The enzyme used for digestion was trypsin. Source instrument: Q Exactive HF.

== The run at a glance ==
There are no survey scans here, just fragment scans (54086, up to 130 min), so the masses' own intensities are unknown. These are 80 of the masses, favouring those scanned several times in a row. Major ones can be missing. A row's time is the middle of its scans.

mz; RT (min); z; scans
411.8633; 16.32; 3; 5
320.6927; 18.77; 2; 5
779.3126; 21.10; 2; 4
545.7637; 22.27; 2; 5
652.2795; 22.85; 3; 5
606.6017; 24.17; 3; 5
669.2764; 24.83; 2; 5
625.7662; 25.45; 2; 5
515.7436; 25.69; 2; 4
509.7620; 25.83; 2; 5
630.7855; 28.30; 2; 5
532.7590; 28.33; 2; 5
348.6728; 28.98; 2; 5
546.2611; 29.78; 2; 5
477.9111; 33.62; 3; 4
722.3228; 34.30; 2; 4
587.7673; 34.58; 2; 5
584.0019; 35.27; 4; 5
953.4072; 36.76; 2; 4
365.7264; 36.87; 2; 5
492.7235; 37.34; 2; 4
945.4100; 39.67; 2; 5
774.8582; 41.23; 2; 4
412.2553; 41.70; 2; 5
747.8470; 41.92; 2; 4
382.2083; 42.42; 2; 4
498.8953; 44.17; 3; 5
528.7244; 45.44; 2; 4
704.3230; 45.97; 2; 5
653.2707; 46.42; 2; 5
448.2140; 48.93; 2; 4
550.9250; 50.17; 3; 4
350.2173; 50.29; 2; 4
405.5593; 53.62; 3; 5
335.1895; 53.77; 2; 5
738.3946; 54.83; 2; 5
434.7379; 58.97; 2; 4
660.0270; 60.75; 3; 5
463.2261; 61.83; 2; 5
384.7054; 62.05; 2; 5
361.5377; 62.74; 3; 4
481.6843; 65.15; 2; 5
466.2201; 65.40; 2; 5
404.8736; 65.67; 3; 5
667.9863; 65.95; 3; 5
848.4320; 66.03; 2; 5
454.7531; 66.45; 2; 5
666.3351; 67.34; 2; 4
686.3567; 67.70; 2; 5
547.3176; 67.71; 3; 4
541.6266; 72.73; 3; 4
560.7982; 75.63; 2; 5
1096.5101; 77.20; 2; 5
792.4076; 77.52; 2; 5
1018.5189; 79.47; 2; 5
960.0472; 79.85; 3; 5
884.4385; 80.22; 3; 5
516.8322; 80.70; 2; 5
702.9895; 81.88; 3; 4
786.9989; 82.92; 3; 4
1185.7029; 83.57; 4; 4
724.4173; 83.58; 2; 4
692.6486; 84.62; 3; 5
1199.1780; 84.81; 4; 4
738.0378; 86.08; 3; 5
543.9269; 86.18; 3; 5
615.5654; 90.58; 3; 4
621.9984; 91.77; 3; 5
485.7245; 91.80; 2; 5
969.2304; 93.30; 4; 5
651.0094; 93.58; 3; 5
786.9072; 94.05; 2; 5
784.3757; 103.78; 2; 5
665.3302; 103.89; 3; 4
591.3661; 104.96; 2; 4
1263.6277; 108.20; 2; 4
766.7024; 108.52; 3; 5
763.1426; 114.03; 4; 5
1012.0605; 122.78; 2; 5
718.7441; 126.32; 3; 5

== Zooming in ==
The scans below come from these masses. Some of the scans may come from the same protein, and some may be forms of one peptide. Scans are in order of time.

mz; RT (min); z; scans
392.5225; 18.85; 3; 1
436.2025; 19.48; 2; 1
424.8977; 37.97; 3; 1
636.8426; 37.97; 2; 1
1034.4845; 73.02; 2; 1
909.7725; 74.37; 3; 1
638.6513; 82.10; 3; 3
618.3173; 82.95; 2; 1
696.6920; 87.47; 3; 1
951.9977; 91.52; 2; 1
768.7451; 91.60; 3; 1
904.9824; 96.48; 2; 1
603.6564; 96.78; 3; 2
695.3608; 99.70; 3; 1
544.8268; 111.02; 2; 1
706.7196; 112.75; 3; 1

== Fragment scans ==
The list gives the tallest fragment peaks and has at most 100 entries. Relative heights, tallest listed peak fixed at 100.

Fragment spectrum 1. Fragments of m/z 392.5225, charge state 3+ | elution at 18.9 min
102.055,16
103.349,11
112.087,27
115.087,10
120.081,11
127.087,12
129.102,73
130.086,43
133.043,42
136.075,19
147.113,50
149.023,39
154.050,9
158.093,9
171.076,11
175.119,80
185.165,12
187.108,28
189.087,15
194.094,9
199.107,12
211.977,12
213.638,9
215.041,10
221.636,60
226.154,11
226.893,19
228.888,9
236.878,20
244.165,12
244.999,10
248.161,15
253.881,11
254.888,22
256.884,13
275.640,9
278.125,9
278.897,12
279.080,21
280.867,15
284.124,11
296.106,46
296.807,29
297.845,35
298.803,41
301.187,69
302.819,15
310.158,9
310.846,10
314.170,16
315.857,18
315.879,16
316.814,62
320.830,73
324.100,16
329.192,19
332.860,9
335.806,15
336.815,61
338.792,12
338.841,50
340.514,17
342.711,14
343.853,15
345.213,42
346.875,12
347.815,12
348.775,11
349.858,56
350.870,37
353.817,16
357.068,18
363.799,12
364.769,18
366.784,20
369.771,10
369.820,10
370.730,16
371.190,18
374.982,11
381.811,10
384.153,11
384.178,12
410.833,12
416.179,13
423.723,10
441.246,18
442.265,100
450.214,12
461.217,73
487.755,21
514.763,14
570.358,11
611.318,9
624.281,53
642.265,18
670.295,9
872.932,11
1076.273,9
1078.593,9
Annotated peaks: 147.113 -> y1 +K | 248.161 -> y2 +T | 345.213 -> y3 +P | 442.265 -> y4 +P | 221.636 -> y4++ | 371.190 -> y7++ +P[Oxidation]GE | 514.763 -> y9++ +MR | 279.080 -> b2 +M[Oxidation]M | 416.179 -> b7++ | 129.102 -> y1-H2O | 130.086 -> y1-NH3 | 670.295 -> b6-CH4SO | 102.055 -> immonium E | 112.087 -> immonium R-NH3
Sequence: M[Oxidation]MRP[Oxidation]GEPPTK
Match probability: 0.40
Could also be: M[Oxidation]M[Oxidation]RPGEPPTK, 0.25; MM[Oxidation]RP[Oxidation]GEPPTK, 0.05; something else, 0.30
Localization is not certain.

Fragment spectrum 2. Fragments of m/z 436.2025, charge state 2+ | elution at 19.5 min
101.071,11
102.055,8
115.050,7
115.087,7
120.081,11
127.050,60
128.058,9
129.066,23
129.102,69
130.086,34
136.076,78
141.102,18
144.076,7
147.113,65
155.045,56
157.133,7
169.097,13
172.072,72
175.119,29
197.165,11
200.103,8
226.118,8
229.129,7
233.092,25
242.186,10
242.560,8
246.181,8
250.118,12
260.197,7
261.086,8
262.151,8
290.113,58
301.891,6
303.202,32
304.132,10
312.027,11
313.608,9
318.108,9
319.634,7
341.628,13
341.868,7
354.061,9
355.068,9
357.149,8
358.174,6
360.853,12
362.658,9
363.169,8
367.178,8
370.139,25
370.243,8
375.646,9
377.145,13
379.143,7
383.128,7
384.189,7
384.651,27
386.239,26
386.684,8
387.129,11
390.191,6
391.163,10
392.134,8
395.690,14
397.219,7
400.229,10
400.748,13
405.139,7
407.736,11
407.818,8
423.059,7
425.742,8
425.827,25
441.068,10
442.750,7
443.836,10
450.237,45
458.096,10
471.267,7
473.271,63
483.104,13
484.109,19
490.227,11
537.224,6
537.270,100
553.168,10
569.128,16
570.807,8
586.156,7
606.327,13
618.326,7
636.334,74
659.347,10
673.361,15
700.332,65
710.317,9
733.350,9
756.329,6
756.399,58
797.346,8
Annotated peaks: 147.113 -> y1 +K | 246.181 -> y2 +V | 303.202 -> y3 +G | 450.237 -> y4 +M[Oxidation] | 537.270 -> y5 +S | 700.332 -> y6 +Y | 172.072 -> b2 +GN | 129.102 -> y1-H2O | 130.086 -> y1-NH3 | 386.239 -> y4-CH4SO | 473.271 -> y5-CH4SO | 636.334 -> y6-CH4SO | 797.346 -> y7-NH3 | 155.045 -> b2-NH3 | 318.108 -> b3-NH3 | 405.139 -> b4-NH3 | 144.076 -> a2 | 304.132 -> int M[Oxidation]GV | 391.163 -> int SM[Oxidation]GV | 136.076 -> immonium Y
Sequence: GNYSM[Oxidation]GVK
Match probability: 0.95

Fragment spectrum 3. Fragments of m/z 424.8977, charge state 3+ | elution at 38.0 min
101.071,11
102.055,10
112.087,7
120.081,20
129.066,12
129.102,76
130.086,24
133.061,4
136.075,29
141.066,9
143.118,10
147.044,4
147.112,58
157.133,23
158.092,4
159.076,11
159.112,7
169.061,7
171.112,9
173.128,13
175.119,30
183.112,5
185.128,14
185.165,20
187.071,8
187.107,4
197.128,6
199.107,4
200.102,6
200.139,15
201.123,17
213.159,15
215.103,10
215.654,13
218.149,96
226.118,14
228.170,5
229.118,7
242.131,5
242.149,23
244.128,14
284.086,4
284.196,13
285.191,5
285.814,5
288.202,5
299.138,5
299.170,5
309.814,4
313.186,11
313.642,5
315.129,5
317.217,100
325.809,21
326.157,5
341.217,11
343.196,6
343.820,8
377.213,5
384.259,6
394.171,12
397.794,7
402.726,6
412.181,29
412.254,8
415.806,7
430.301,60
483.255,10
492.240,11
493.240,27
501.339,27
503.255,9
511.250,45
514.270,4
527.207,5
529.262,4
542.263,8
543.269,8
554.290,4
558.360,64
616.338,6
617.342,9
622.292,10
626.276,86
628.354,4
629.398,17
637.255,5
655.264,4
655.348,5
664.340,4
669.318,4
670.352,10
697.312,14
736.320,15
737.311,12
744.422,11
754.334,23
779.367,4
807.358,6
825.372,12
Annotated peaks: 147.112 -> y1 +K | 218.149 -> y2 +A | 317.217 -> y3 +V | 159.112 -> y3++ | 430.301 -> y4 +I | 215.654 -> y4++ | 501.339 -> y5 +A | 558.360 -> y6 +G | 629.398 -> y7 +A | 744.422 -> y8 +D | 187.071 -> b2 +EG | 529.262 -> b5 +DKV | 129.102 -> y1-H2O | 130.086 -> y1-NH3 | 200.139 -> y2-H2O | 201.123 -> y2-NH3 | 169.061 -> b2-H2O | 284.086 -> b3-H2O | 412.181 -> b4-H2O | 511.250 -> b5-H2O | 626.276 -> b6-H2O | 313.642 -> b6-H2O++ | 697.312 -> b7-H2O | 754.334 -> b8-H2O | 825.372 -> b9-H2O | 102.055 -> a1 | 159.076 -> a2 | 101.071 -> int AG-CO | 129.066 -> int AG | 143.118 -> int VA-CO | 157.133 -> int AI-CO | 171.112 -> int VA | 185.128 -> int AI | 185.165 -> int IV-CO | 187.107 -> int VD-CO | 200.102 -> int AGA | 213.159 -> int IV | 215.103 -> int VD | 228.170 -> int KV | 242.149 -> int GAI | 244.128 -> int DK | 284.196 -> int AIV | 313.186 -> int AGAI | 315.129 -> int DAGA | 341.217 -> int GAIV | 343.196 -> int DKV
Sequence: EGDKVDAGAIVAK
Match probability: 0.99

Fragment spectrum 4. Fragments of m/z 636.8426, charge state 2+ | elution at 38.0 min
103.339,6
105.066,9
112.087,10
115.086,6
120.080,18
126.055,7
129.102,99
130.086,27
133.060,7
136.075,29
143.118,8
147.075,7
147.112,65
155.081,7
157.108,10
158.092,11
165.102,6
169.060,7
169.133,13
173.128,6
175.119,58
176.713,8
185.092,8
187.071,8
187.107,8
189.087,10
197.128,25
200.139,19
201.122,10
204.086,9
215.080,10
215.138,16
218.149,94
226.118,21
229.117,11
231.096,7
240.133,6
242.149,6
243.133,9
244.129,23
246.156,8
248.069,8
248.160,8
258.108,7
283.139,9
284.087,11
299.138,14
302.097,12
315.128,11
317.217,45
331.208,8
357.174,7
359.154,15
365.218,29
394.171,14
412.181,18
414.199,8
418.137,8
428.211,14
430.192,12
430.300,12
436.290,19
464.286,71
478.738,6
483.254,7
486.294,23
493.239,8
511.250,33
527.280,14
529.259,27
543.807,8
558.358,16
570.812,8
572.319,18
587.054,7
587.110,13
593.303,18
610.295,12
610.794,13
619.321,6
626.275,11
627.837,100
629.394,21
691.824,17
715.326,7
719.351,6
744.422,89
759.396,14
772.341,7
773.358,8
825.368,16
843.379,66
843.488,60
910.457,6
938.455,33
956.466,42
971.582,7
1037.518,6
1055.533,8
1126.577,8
The same neutral mass as scan 3, at another charge and at about the same time. Recurring here: that scan's b5, y1, y2, y3, y4, y6, y7 and y8.
Annotated peaks: 147.112 -> y1 +K | 218.149 -> y2 +A | 317.217 -> y3 +V | 430.300 -> y4 +I | 558.358 -> y6 +GA | 629.394 -> y7 +A | 744.422 -> y8 +D | 843.488 -> y9 +V | 971.582 -> y10 +K | 486.294 -> y10++ | 543.807 -> y11++ +D | 572.319 -> y12++ +G | 187.071 -> b2 +EG | 302.097 -> b3 +D | 430.192 -> b4 +K | 529.259 -> b5 +V | 715.326 -> b7 +DA | 772.341 -> b8 +G | 843.379 -> b9 +A | 956.466 -> b10 +I | 478.738 -> b10++ | 1055.533 -> b11 +V | 1126.577 -> b12 +A | 129.102 -> y1-H2O | 130.086 -> y1-NH3 | 200.139 -> y2-H2O | 201.122 -> y2-NH3 | 169.060 -> b2-H2O | 284.087 -> b3-H2O | 412.181 -> b4-H2O | 511.250 -> b5-H2O | 626.275 -> b6-H2O | 825.368 -> b9-H2O | 938.455 -> b10-H2O | 1037.518 -> b11-H2O | 627.837 -> precursor-H2O++ | 242.149 -> int GAI | 244.129 -> int DK | 315.128 -> int DAGA
Sequence: EGDKVDAGAIVAK
Match probability: 0.99

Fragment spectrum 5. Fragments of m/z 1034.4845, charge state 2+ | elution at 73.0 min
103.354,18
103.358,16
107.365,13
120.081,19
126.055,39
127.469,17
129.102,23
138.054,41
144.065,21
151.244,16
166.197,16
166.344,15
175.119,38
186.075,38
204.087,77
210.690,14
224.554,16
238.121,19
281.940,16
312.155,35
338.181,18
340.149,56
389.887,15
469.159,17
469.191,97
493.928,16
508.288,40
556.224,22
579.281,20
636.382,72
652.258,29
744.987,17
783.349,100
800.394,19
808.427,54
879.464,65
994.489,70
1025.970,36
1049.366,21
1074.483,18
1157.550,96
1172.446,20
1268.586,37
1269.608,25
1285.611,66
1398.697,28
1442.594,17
Annotated peaks: 175.119 -> y1 +R | 338.181 -> y2 +Y | 508.288 -> y4 +GI | 636.382 -> y5 +K | 808.427 -> y7 +GD | 879.464 -> y8 +A | 994.489 -> y9 +D | 1157.550 -> y10 +Y | 579.281 -> y10++ | 1285.611 -> y11 +Q | 1398.697 -> y12 +L | 800.394 -> y14++ +SN | 340.149 -> b3 +[Gln->pyro-Glu]-QDI | 469.191 -> b4 +E | 556.224 -> b5 +S | 783.349 -> b7 +NL | 1268.586 -> y11-NH3 | 652.258 -> b6-H2O | 312.155 -> a3 | 1025.970 -> precursor-NH3++
Sequence: [Gln->pyro-Glu]-QDIESNLQYDAGDKGIYR
Match probability: 0.99

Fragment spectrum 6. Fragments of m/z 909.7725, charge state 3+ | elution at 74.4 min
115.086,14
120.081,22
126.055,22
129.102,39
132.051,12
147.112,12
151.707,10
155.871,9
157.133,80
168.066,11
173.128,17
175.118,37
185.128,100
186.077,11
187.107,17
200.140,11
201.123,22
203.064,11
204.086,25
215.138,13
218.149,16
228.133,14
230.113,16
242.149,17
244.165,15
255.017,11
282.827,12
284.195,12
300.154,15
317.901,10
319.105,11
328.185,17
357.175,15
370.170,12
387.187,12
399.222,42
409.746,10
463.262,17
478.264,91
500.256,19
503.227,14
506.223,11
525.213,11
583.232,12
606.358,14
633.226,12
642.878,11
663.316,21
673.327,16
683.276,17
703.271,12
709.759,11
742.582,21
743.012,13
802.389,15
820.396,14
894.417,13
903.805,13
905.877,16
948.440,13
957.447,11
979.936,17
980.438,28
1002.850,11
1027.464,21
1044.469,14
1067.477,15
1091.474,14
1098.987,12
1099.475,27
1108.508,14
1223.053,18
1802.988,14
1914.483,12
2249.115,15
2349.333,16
Annotated peaks: 147.112 -> y1 +K | 218.149 -> y2 +A | 478.264 -> y4 +PY | 606.358 -> y5 +K | 979.936 -> y17++ | 185.128 -> b2 +AI | 284.195 -> b3 +V | 399.222 -> b4 +D | 129.102 -> y1-H2O | 200.140 -> y2-H2O | 201.123 -> y2-NH3 | 1098.987 -> y19-H2O++ | 1099.475 -> y19-NH3++ | 157.133 -> a2 | 328.185 -> int IVD | 357.175 -> int DLQ | 980.438 -> y17++ iso1
Sequence: AIVDLQQGDYEELDQM[Oxidation]NAAKPYAK at M+1
Match probability: 0.85
Could also be: something else, 0.15

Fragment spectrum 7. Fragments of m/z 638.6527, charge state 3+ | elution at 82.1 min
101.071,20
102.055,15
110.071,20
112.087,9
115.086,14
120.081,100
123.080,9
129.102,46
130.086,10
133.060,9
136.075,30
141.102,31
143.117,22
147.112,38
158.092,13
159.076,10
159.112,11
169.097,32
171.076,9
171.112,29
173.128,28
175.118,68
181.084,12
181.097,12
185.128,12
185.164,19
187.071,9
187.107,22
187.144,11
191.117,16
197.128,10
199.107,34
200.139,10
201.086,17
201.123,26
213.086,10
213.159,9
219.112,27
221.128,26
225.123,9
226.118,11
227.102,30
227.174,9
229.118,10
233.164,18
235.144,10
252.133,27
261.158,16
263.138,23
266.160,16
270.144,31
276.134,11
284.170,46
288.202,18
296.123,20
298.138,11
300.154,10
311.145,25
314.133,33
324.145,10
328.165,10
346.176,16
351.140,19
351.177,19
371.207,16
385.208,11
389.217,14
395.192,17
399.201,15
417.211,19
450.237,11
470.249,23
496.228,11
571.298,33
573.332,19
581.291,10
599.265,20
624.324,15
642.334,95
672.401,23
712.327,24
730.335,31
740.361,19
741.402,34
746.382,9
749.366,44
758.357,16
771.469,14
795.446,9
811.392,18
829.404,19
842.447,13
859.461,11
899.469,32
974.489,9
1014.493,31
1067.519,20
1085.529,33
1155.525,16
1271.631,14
Annotated peaks: no assignments
Sequence: no confident match

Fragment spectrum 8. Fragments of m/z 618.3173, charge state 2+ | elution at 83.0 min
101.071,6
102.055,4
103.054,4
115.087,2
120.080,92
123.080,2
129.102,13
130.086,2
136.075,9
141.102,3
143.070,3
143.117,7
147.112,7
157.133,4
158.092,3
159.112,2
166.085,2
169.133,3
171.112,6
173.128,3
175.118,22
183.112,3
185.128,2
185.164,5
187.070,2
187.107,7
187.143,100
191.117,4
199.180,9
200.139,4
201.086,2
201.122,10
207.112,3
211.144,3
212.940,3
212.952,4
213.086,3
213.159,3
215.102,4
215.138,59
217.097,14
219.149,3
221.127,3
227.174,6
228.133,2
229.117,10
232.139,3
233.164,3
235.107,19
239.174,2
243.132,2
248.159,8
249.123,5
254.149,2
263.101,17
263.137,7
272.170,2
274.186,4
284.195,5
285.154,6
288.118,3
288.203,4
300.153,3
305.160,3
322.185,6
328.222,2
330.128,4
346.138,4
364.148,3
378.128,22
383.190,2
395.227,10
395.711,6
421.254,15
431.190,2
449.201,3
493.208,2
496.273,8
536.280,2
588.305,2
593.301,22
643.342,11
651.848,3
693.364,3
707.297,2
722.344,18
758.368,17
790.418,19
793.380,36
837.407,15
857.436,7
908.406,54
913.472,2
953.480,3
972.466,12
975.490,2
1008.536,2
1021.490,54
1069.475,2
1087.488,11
Annotated peaks: 175.118 -> y1 +R | 322.185 -> y2 +F | 421.254 -> y3 +V | 536.280 -> y4 +D | 593.301 -> y5 +G | 722.344 -> y6 +E | 793.380 -> y7 +A | 908.406 -> y8 +D | 1021.490 -> y9 +L | 215.138 -> b2 +TL | 328.222 -> b3 +L | 158.092 -> y1-NH3 | 305.160 -> y2-NH3 | 496.273 -> b5-H2O | 187.143 -> a2 | 187.070 -> int DA | 187.107 -> int DV-CO | 199.180 -> int LL-CO | 201.086 -> int AE | 201.122 -> int LD-CO | 215.102 -> int DV | 227.174 -> int LL | 229.117 -> int LD | 300.153 -> int LDA | 102.055 -> immonium E | 120.080 -> immonium F
Sequence: TLLDAEGDVFR
Match probability: 0.75
Could also be: something else, 0.25

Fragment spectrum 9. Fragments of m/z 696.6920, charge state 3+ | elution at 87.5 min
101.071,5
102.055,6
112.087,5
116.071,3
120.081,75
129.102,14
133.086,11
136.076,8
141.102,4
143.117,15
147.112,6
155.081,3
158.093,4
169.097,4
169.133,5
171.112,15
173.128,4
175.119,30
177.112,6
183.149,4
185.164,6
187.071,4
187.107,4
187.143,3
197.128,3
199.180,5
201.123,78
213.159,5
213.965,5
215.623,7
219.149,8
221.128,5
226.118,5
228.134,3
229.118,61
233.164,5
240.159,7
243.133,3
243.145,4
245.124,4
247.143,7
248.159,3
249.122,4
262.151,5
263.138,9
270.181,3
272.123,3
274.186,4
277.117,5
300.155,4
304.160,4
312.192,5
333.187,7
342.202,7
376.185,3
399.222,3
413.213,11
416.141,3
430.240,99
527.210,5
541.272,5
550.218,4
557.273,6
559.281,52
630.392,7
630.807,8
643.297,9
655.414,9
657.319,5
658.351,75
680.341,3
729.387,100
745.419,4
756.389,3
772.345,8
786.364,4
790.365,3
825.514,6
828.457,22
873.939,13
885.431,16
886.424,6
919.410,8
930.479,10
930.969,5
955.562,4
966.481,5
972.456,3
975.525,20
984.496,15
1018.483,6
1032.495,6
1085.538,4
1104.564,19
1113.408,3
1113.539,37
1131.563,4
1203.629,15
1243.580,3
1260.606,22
Annotated peaks: 175.119 -> y1 +R | 262.151 -> y2 +S | 333.187 -> y3 +A | 430.240 -> y4 +P | 215.623 -> y4++ | 559.281 -> y5 +E | 658.351 -> y6 +V | 729.387 -> y7 +A | 828.457 -> y8 +V | 975.525 -> y9 +F | 1104.564 -> y10 +E | 1203.629 -> y11 +V | 873.939 -> y16++ | 930.479 -> y17++ +L | 229.118 -> b2 +DL | 342.202 -> b3 +L | 399.222 -> b4 +G | 643.297 -> b6 +DE | 885.431 -> b8 +NK | 984.496 -> b9 +V | 1113.539 -> b10 +E | 557.273 -> b10++ | 1260.606 -> b11 +F | 630.807 -> b11++ | 680.341 -> b12++ +V | 158.093 -> y1-NH3 | 245.124 -> y2-NH3 | 413.213 -> y4-NH3 | 541.272 -> y5-H2O | 966.481 -> b9-H2O | 1243.580 -> b11-NH3 | 756.389 -> b14-H2O++ | 201.123 -> a2 | 1085.538 -> a10 | 141.102 -> int PA-CO | 143.117 -> int LG-CO | 169.097 -> int PA | 171.112 -> int LG | 219.149 -> int FV-CO | 243.145 -> int NK | 247.143 -> int FV | 249.122 -> int EF-CO | 270.181 -> int VAV | 277.117 -> int EF | 300.155 -> int AVE | 376.185 -> int VEF | 416.141 -> int GDEN | 102.055 -> immonium E | 112.087 -> immonium R-NH3 | 120.081 -> immonium F
Sequence: DLLGDENKVEFVAVEPASR
Match probability: 0.99

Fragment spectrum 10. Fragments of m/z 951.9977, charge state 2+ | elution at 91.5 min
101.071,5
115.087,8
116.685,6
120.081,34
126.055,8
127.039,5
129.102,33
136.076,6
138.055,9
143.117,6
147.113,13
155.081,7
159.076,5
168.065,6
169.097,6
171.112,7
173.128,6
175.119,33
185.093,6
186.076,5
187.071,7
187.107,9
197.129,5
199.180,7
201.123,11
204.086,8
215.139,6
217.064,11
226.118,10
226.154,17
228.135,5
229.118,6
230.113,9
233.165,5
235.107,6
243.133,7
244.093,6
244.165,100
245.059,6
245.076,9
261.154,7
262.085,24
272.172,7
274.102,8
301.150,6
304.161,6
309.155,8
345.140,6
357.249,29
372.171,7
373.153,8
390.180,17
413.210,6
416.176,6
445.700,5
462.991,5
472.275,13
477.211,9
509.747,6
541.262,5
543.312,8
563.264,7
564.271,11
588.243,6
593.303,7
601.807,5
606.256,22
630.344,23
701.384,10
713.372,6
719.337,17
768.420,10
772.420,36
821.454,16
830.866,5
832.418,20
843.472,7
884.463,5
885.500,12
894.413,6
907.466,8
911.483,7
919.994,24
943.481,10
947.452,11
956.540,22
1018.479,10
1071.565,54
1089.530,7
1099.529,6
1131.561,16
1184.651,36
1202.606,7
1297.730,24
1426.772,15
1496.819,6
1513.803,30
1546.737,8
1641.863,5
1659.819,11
Annotated peaks: 147.113 -> y1 +K | 244.165 -> y2 +P | 357.249 -> y3 +I | 472.275 -> y4 +D | 543.312 -> y5 +A | 630.344 -> y6 +S | 701.384 -> y7 +A | 772.420 -> y8 +A | 885.500 -> y9 +I | 956.540 -> y10 +A | 1071.565 -> y11 +D | 1184.651 -> y12 +I | 1297.730 -> y13 +L | 1426.772 -> y14 +E | 1513.803 -> y15 +S | 821.454 -> y16++ +K | 262.085 -> b2 +M[Oxidation]N | 390.180 -> b3 +K | 477.211 -> b4 +S | 606.256 -> b5 +E | 719.337 -> b6 +L | 832.418 -> b7 +I | 947.452 -> b8 +D | 1018.479 -> b9 +A | 509.747 -> b9++ | 1131.561 -> b10 +I | 1202.606 -> b11 +A | 601.807 -> b11++ | 1546.737 -> b15 | 1659.819 -> b16 +I | 129.102 -> y1-H2O | 226.154 -> y2-H2O | 245.059 -> b2-NH3 | 372.171 -> b3-H2O | 373.153 -> b3-NH3 | 413.210 -> b4-CH4SO | 588.243 -> b5-H2O | 768.420 -> b7-CH4SO | 919.994 -> precursor-CH4SO++ | 943.481 -> precursor-NH3++ | 159.076 -> int AS | 187.071 -> int DA | 201.123 -> int ID-CO | 215.139 -> int EL-CO | 229.118 -> int ID | 230.113 -> int AAS | 243.133 -> int EL | 274.102 -> int SAD | 301.150 -> int AASA | 345.140 -> int ASAD
Sequence: M[Oxidation]NKSELIDAIAASADIPK
Match probability: 0.99

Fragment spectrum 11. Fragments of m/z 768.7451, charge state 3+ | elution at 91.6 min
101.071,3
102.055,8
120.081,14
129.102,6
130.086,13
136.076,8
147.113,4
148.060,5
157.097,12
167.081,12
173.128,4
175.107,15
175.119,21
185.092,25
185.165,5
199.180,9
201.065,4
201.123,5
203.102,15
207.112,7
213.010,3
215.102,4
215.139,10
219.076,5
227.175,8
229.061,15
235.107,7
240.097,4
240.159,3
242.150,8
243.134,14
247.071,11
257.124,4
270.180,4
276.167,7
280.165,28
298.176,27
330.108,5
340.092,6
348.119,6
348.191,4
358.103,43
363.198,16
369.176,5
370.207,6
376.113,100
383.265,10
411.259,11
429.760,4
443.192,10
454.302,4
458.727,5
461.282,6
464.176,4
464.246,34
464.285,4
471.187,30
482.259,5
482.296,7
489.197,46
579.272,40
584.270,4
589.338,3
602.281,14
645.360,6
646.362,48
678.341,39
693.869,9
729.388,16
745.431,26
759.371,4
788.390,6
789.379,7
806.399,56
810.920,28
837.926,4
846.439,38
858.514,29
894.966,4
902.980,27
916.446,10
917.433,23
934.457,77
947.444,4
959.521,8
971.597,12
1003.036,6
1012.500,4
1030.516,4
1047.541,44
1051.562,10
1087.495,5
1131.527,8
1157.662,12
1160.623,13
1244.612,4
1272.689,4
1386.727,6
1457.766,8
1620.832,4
Annotated peaks: 175.119 -> y1 +R | 461.282 -> y4 +SAK | 589.338 -> y5 +Q | 646.362 -> y6 +G | 745.431 -> y7 +V | 858.514 -> y8 +L | 429.760 -> y8++ | 971.597 -> y9 +I | 1157.662 -> y11 +GE | 1272.689 -> y12 +D | 1386.727 -> y13 +N | 693.869 -> y13++ | 1457.766 -> y14 +A | 729.388 -> y14++ | 1620.832 -> y15 +Y | 810.920 -> y15++ | 846.439 -> y16++ +A | 902.980 -> y17++ +I | 959.521 -> y18++ +I | 1003.036 -> y19++ +S | 1051.562 -> y20++ +P | 203.102 -> b2 +TT | 837.926 -> y16-NH3++ | 185.092 -> b2-H2O | 369.176 -> b4-H2O | 482.259 -> b5-H2O | 175.107 -> a2 | 270.180 -> int LVG | 280.165 -> int PSI-H2O | 298.176 -> int PSI | 348.191 -> int IAY | 383.265 -> int ILVG | 411.259 -> int PSII | 464.176 -> int YAND | 482.296 -> int PSIIA | 645.360 -> int PSIIAY | 101.071 -> immonium Q | 102.055 -> immonium E | 136.076 -> immonium Y
Sequence: TTPSIIAYANDGEILVGQSAKR
Match probability: 0.99

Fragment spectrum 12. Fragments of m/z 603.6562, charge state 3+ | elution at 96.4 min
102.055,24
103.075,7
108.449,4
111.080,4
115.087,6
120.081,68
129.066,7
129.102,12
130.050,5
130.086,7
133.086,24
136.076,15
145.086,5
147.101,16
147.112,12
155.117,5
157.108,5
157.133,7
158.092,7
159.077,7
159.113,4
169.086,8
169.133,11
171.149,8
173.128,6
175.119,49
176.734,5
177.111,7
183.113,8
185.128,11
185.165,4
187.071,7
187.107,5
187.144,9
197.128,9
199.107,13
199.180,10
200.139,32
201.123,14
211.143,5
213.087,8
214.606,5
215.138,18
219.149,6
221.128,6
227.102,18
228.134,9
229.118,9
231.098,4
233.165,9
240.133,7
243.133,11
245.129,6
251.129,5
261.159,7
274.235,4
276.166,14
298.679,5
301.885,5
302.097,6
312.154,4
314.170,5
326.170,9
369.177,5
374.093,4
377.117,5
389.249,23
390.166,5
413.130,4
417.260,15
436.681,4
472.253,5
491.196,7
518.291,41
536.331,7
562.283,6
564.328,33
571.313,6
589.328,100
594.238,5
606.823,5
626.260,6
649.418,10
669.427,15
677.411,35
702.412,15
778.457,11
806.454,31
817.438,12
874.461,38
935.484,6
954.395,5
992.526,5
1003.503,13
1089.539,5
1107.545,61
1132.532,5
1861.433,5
Annotated peaks: 175.119 -> y1 +R | 276.166 -> y2 +T | 389.249 -> y3 +I | 518.291 -> y4 +E | 589.328 -> y5 +A | 702.412 -> y6 +I | 817.438 -> y7 +D | 874.461 -> y8 +G | 1003.503 -> y9 +E | 417.260 -> b3 +RFI | 564.328 -> b4 +F | 677.411 -> b5 +L | 806.454 -> b6 +E | 992.526 -> b8 +EG | 1107.545 -> b9 +D | 157.108 -> y1-H2O | 158.092 -> y1-NH3 | 571.313 -> y5-H2O | 1089.539 -> b9-H2O | 536.331 -> a4 | 649.418 -> a5 | 778.457 -> a6 | 157.133 -> int IA-CO | 159.077 -> int EG-CO | 185.128 -> int IA | 187.071 -> int EG | 187.144 -> int IT-CO | 197.128 -> int IT-H2O | 201.123 -> int DI-CO | 215.138 -> int IT | 229.118 -> int DI | 233.165 -> int FI-CO | 243.133 -> int LE | 261.159 -> int FI | 302.097 -> int EGD | 314.170 -> int IAE | 102.055 -> immonium E | 120.081 -> immonium F
Sequence: RFIFLEEGDIAEITR
Match probability: 0.99

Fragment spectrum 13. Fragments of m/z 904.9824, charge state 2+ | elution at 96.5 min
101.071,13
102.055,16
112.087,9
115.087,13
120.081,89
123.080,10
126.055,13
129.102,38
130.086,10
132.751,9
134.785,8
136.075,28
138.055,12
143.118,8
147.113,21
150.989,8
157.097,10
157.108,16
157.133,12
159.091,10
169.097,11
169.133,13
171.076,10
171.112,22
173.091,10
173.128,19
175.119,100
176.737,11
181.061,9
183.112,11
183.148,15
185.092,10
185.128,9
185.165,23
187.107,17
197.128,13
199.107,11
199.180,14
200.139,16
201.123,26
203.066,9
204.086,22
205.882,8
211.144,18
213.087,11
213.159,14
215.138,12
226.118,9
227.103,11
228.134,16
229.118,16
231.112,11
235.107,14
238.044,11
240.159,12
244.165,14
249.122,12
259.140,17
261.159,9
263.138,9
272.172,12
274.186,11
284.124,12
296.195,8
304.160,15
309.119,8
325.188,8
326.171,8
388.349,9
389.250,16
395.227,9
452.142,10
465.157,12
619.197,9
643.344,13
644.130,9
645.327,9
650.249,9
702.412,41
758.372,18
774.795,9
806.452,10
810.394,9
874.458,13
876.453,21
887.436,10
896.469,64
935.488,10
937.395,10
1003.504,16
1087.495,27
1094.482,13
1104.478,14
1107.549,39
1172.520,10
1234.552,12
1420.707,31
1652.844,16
Same neutral mass as scan 12, in a different charge state and at about the same time. Recurring here: that scan's b6, b9, y1, y3, y6, y8 and y9.
Annotated peaks: 175.119 -> y1 +R | 389.250 -> y3 +IT | 702.412 -> y6 +IAE | 874.458 -> y8 +GD | 1003.504 -> y9 +E | 1652.844 -> y14 | 806.452 -> b6 | 935.488 -> b7 +E | 1107.549 -> b9 +GD | 1420.707 -> b12 +IAE | 157.108 -> y1-H2O | 259.140 -> y2-NH3 | 896.469 -> precursor-NH3++ | 102.055 -> immonium E | 112.087 -> immonium R-NH3 | 120.081 -> immonium F
Sequence: RFIFLEEGDIAEITR
Match probability: 0.90

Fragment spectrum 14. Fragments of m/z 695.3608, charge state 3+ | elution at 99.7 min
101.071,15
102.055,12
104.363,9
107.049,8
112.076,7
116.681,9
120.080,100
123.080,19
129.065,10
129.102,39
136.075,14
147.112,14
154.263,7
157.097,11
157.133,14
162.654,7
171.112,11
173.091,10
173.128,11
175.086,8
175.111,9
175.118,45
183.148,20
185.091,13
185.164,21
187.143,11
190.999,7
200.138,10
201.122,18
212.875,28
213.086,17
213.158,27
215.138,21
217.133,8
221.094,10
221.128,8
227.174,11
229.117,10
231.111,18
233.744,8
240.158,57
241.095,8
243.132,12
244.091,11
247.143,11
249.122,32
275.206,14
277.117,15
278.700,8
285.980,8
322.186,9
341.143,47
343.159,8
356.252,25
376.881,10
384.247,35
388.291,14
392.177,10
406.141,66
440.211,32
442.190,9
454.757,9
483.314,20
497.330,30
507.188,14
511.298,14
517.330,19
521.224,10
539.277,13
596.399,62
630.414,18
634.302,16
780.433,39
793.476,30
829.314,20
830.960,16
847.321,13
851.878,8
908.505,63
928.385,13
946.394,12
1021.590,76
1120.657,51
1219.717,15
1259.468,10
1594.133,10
Annotated peaks: 147.112 -> y1 +K | 275.206 -> y2 +K | 388.291 -> y3 +L | 517.330 -> y4 +E | 630.414 -> y5 +L | 793.476 -> y6 +Y | 908.505 -> y7 +D | 454.757 -> y7++ | 1021.590 -> y8 +I | 511.298 -> y8++ | 1120.657 -> y9 +V | 1219.717 -> y10 +V | 780.433 -> y13++ +PDQ | 830.960 -> y14++ +T | 277.117 -> b2 +EF | 129.102 -> y1-H2O | 406.141 -> b3-H2O | 507.188 -> b4-H2O | 847.321 -> b7-H2O | 946.394 -> b8-H2O | 102.055 -> a1 | 249.122 -> a2 | 341.143 -> int PDQ | 343.159 -> int DQV | 392.177 -> int IDY | 440.211 -> int PDQV | 442.190 -> int TPDQ | 521.224 -> int DYLE | 539.277 -> int PDQVV | 101.071 -> immonium Q | 120.080 -> immonium F | 136.075 -> immonium Y
Sequence: EFM[Oxidation]TPDQVVIDYLELKK
Match probability: 0.99

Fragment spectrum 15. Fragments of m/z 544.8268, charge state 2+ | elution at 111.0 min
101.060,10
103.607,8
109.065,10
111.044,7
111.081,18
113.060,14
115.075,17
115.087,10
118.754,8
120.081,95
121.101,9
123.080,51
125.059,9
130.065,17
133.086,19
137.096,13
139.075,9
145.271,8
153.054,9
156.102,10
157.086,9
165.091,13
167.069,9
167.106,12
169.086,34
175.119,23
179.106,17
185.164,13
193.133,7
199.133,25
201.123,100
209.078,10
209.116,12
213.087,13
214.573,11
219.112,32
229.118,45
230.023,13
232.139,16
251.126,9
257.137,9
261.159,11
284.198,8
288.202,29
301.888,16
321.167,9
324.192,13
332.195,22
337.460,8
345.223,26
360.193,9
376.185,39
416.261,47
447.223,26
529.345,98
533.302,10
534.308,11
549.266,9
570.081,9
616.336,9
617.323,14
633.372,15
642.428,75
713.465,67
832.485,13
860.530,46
Annotated peaks: 175.119 -> y1 +R | 288.202 -> y2 +I | 416.261 -> y3 +Q | 529.345 -> y4 +I | 642.428 -> y5 +I | 219.112 -> b2 +FA | 332.195 -> b3 +I | 447.223 -> b4 +D | 120.081 -> immonium F
Sequence: FAIDIIQIR
Match probability: 0.95

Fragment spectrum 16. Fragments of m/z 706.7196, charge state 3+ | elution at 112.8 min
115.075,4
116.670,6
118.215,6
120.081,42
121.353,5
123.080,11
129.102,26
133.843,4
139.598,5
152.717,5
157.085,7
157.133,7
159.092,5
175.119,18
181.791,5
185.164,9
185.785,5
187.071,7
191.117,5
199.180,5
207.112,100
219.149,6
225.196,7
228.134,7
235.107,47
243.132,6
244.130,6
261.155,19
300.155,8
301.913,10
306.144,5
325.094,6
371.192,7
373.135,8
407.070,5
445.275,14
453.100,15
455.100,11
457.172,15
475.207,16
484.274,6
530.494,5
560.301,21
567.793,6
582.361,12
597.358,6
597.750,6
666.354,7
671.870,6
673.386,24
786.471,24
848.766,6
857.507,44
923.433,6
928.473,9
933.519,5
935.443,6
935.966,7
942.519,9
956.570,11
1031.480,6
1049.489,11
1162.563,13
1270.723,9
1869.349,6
Annotated peaks: 261.155 -> y2 +NK | 445.275 -> y4 +AL | 560.301 -> y5 +D | 673.386 -> y6 +I | 786.471 -> y7 +L | 857.507 -> y8 +A | 235.107 -> b2 +SF | 129.102 -> y1-H2O | 244.130 -> y2-NH3 | 207.112 -> a2 | 187.071 -> int DA | 228.134 -> int NL | 300.155 -> int IDA | 120.081 -> immonium F
Sequence: SFDADKLQGNLAALIDALNK at M+1
Match probability: 0.80
Could also be: SFDADKLQGN[Deamidated]LAALIDALNK, 0.05
Deamidation and a 13C precursor both add about 1 Da.

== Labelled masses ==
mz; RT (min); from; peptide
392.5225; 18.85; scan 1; M[Oxidation]MRP[Oxidation]GEPPTK (only a guess)
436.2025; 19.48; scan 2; GNYSM[Oxidation]GVK
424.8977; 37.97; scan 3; EGDKVDAGAIVAK
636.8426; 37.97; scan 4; EGDKVDAGAIVAK
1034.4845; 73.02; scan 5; [Gln->pyro-Glu]-QDIESNLQYDAGDKGIYR
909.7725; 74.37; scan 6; AIVDLQQGDYEELDQM[Oxidation]NAAKPYAK at M+1
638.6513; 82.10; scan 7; unlabelled
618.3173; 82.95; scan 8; TLLDAEGDVFR (uncertain)
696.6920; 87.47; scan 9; DLLGDENKVEFVAVEPASR
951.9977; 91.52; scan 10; M[Oxidation]NKSELIDAIAASADIPK
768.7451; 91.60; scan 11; TTPSIIAYANDGEILVGQSAKR
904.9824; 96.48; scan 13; RFIFLEEGDIAEITR
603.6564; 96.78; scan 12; RFIFLEEGDIAEITR
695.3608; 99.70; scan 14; EFM[Oxidation]TPDQVVIDYLELKK
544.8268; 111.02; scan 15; FAIDIIQIR
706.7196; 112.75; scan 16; SFDADKLQGNLAALIDALNK at M+1 (uncertain)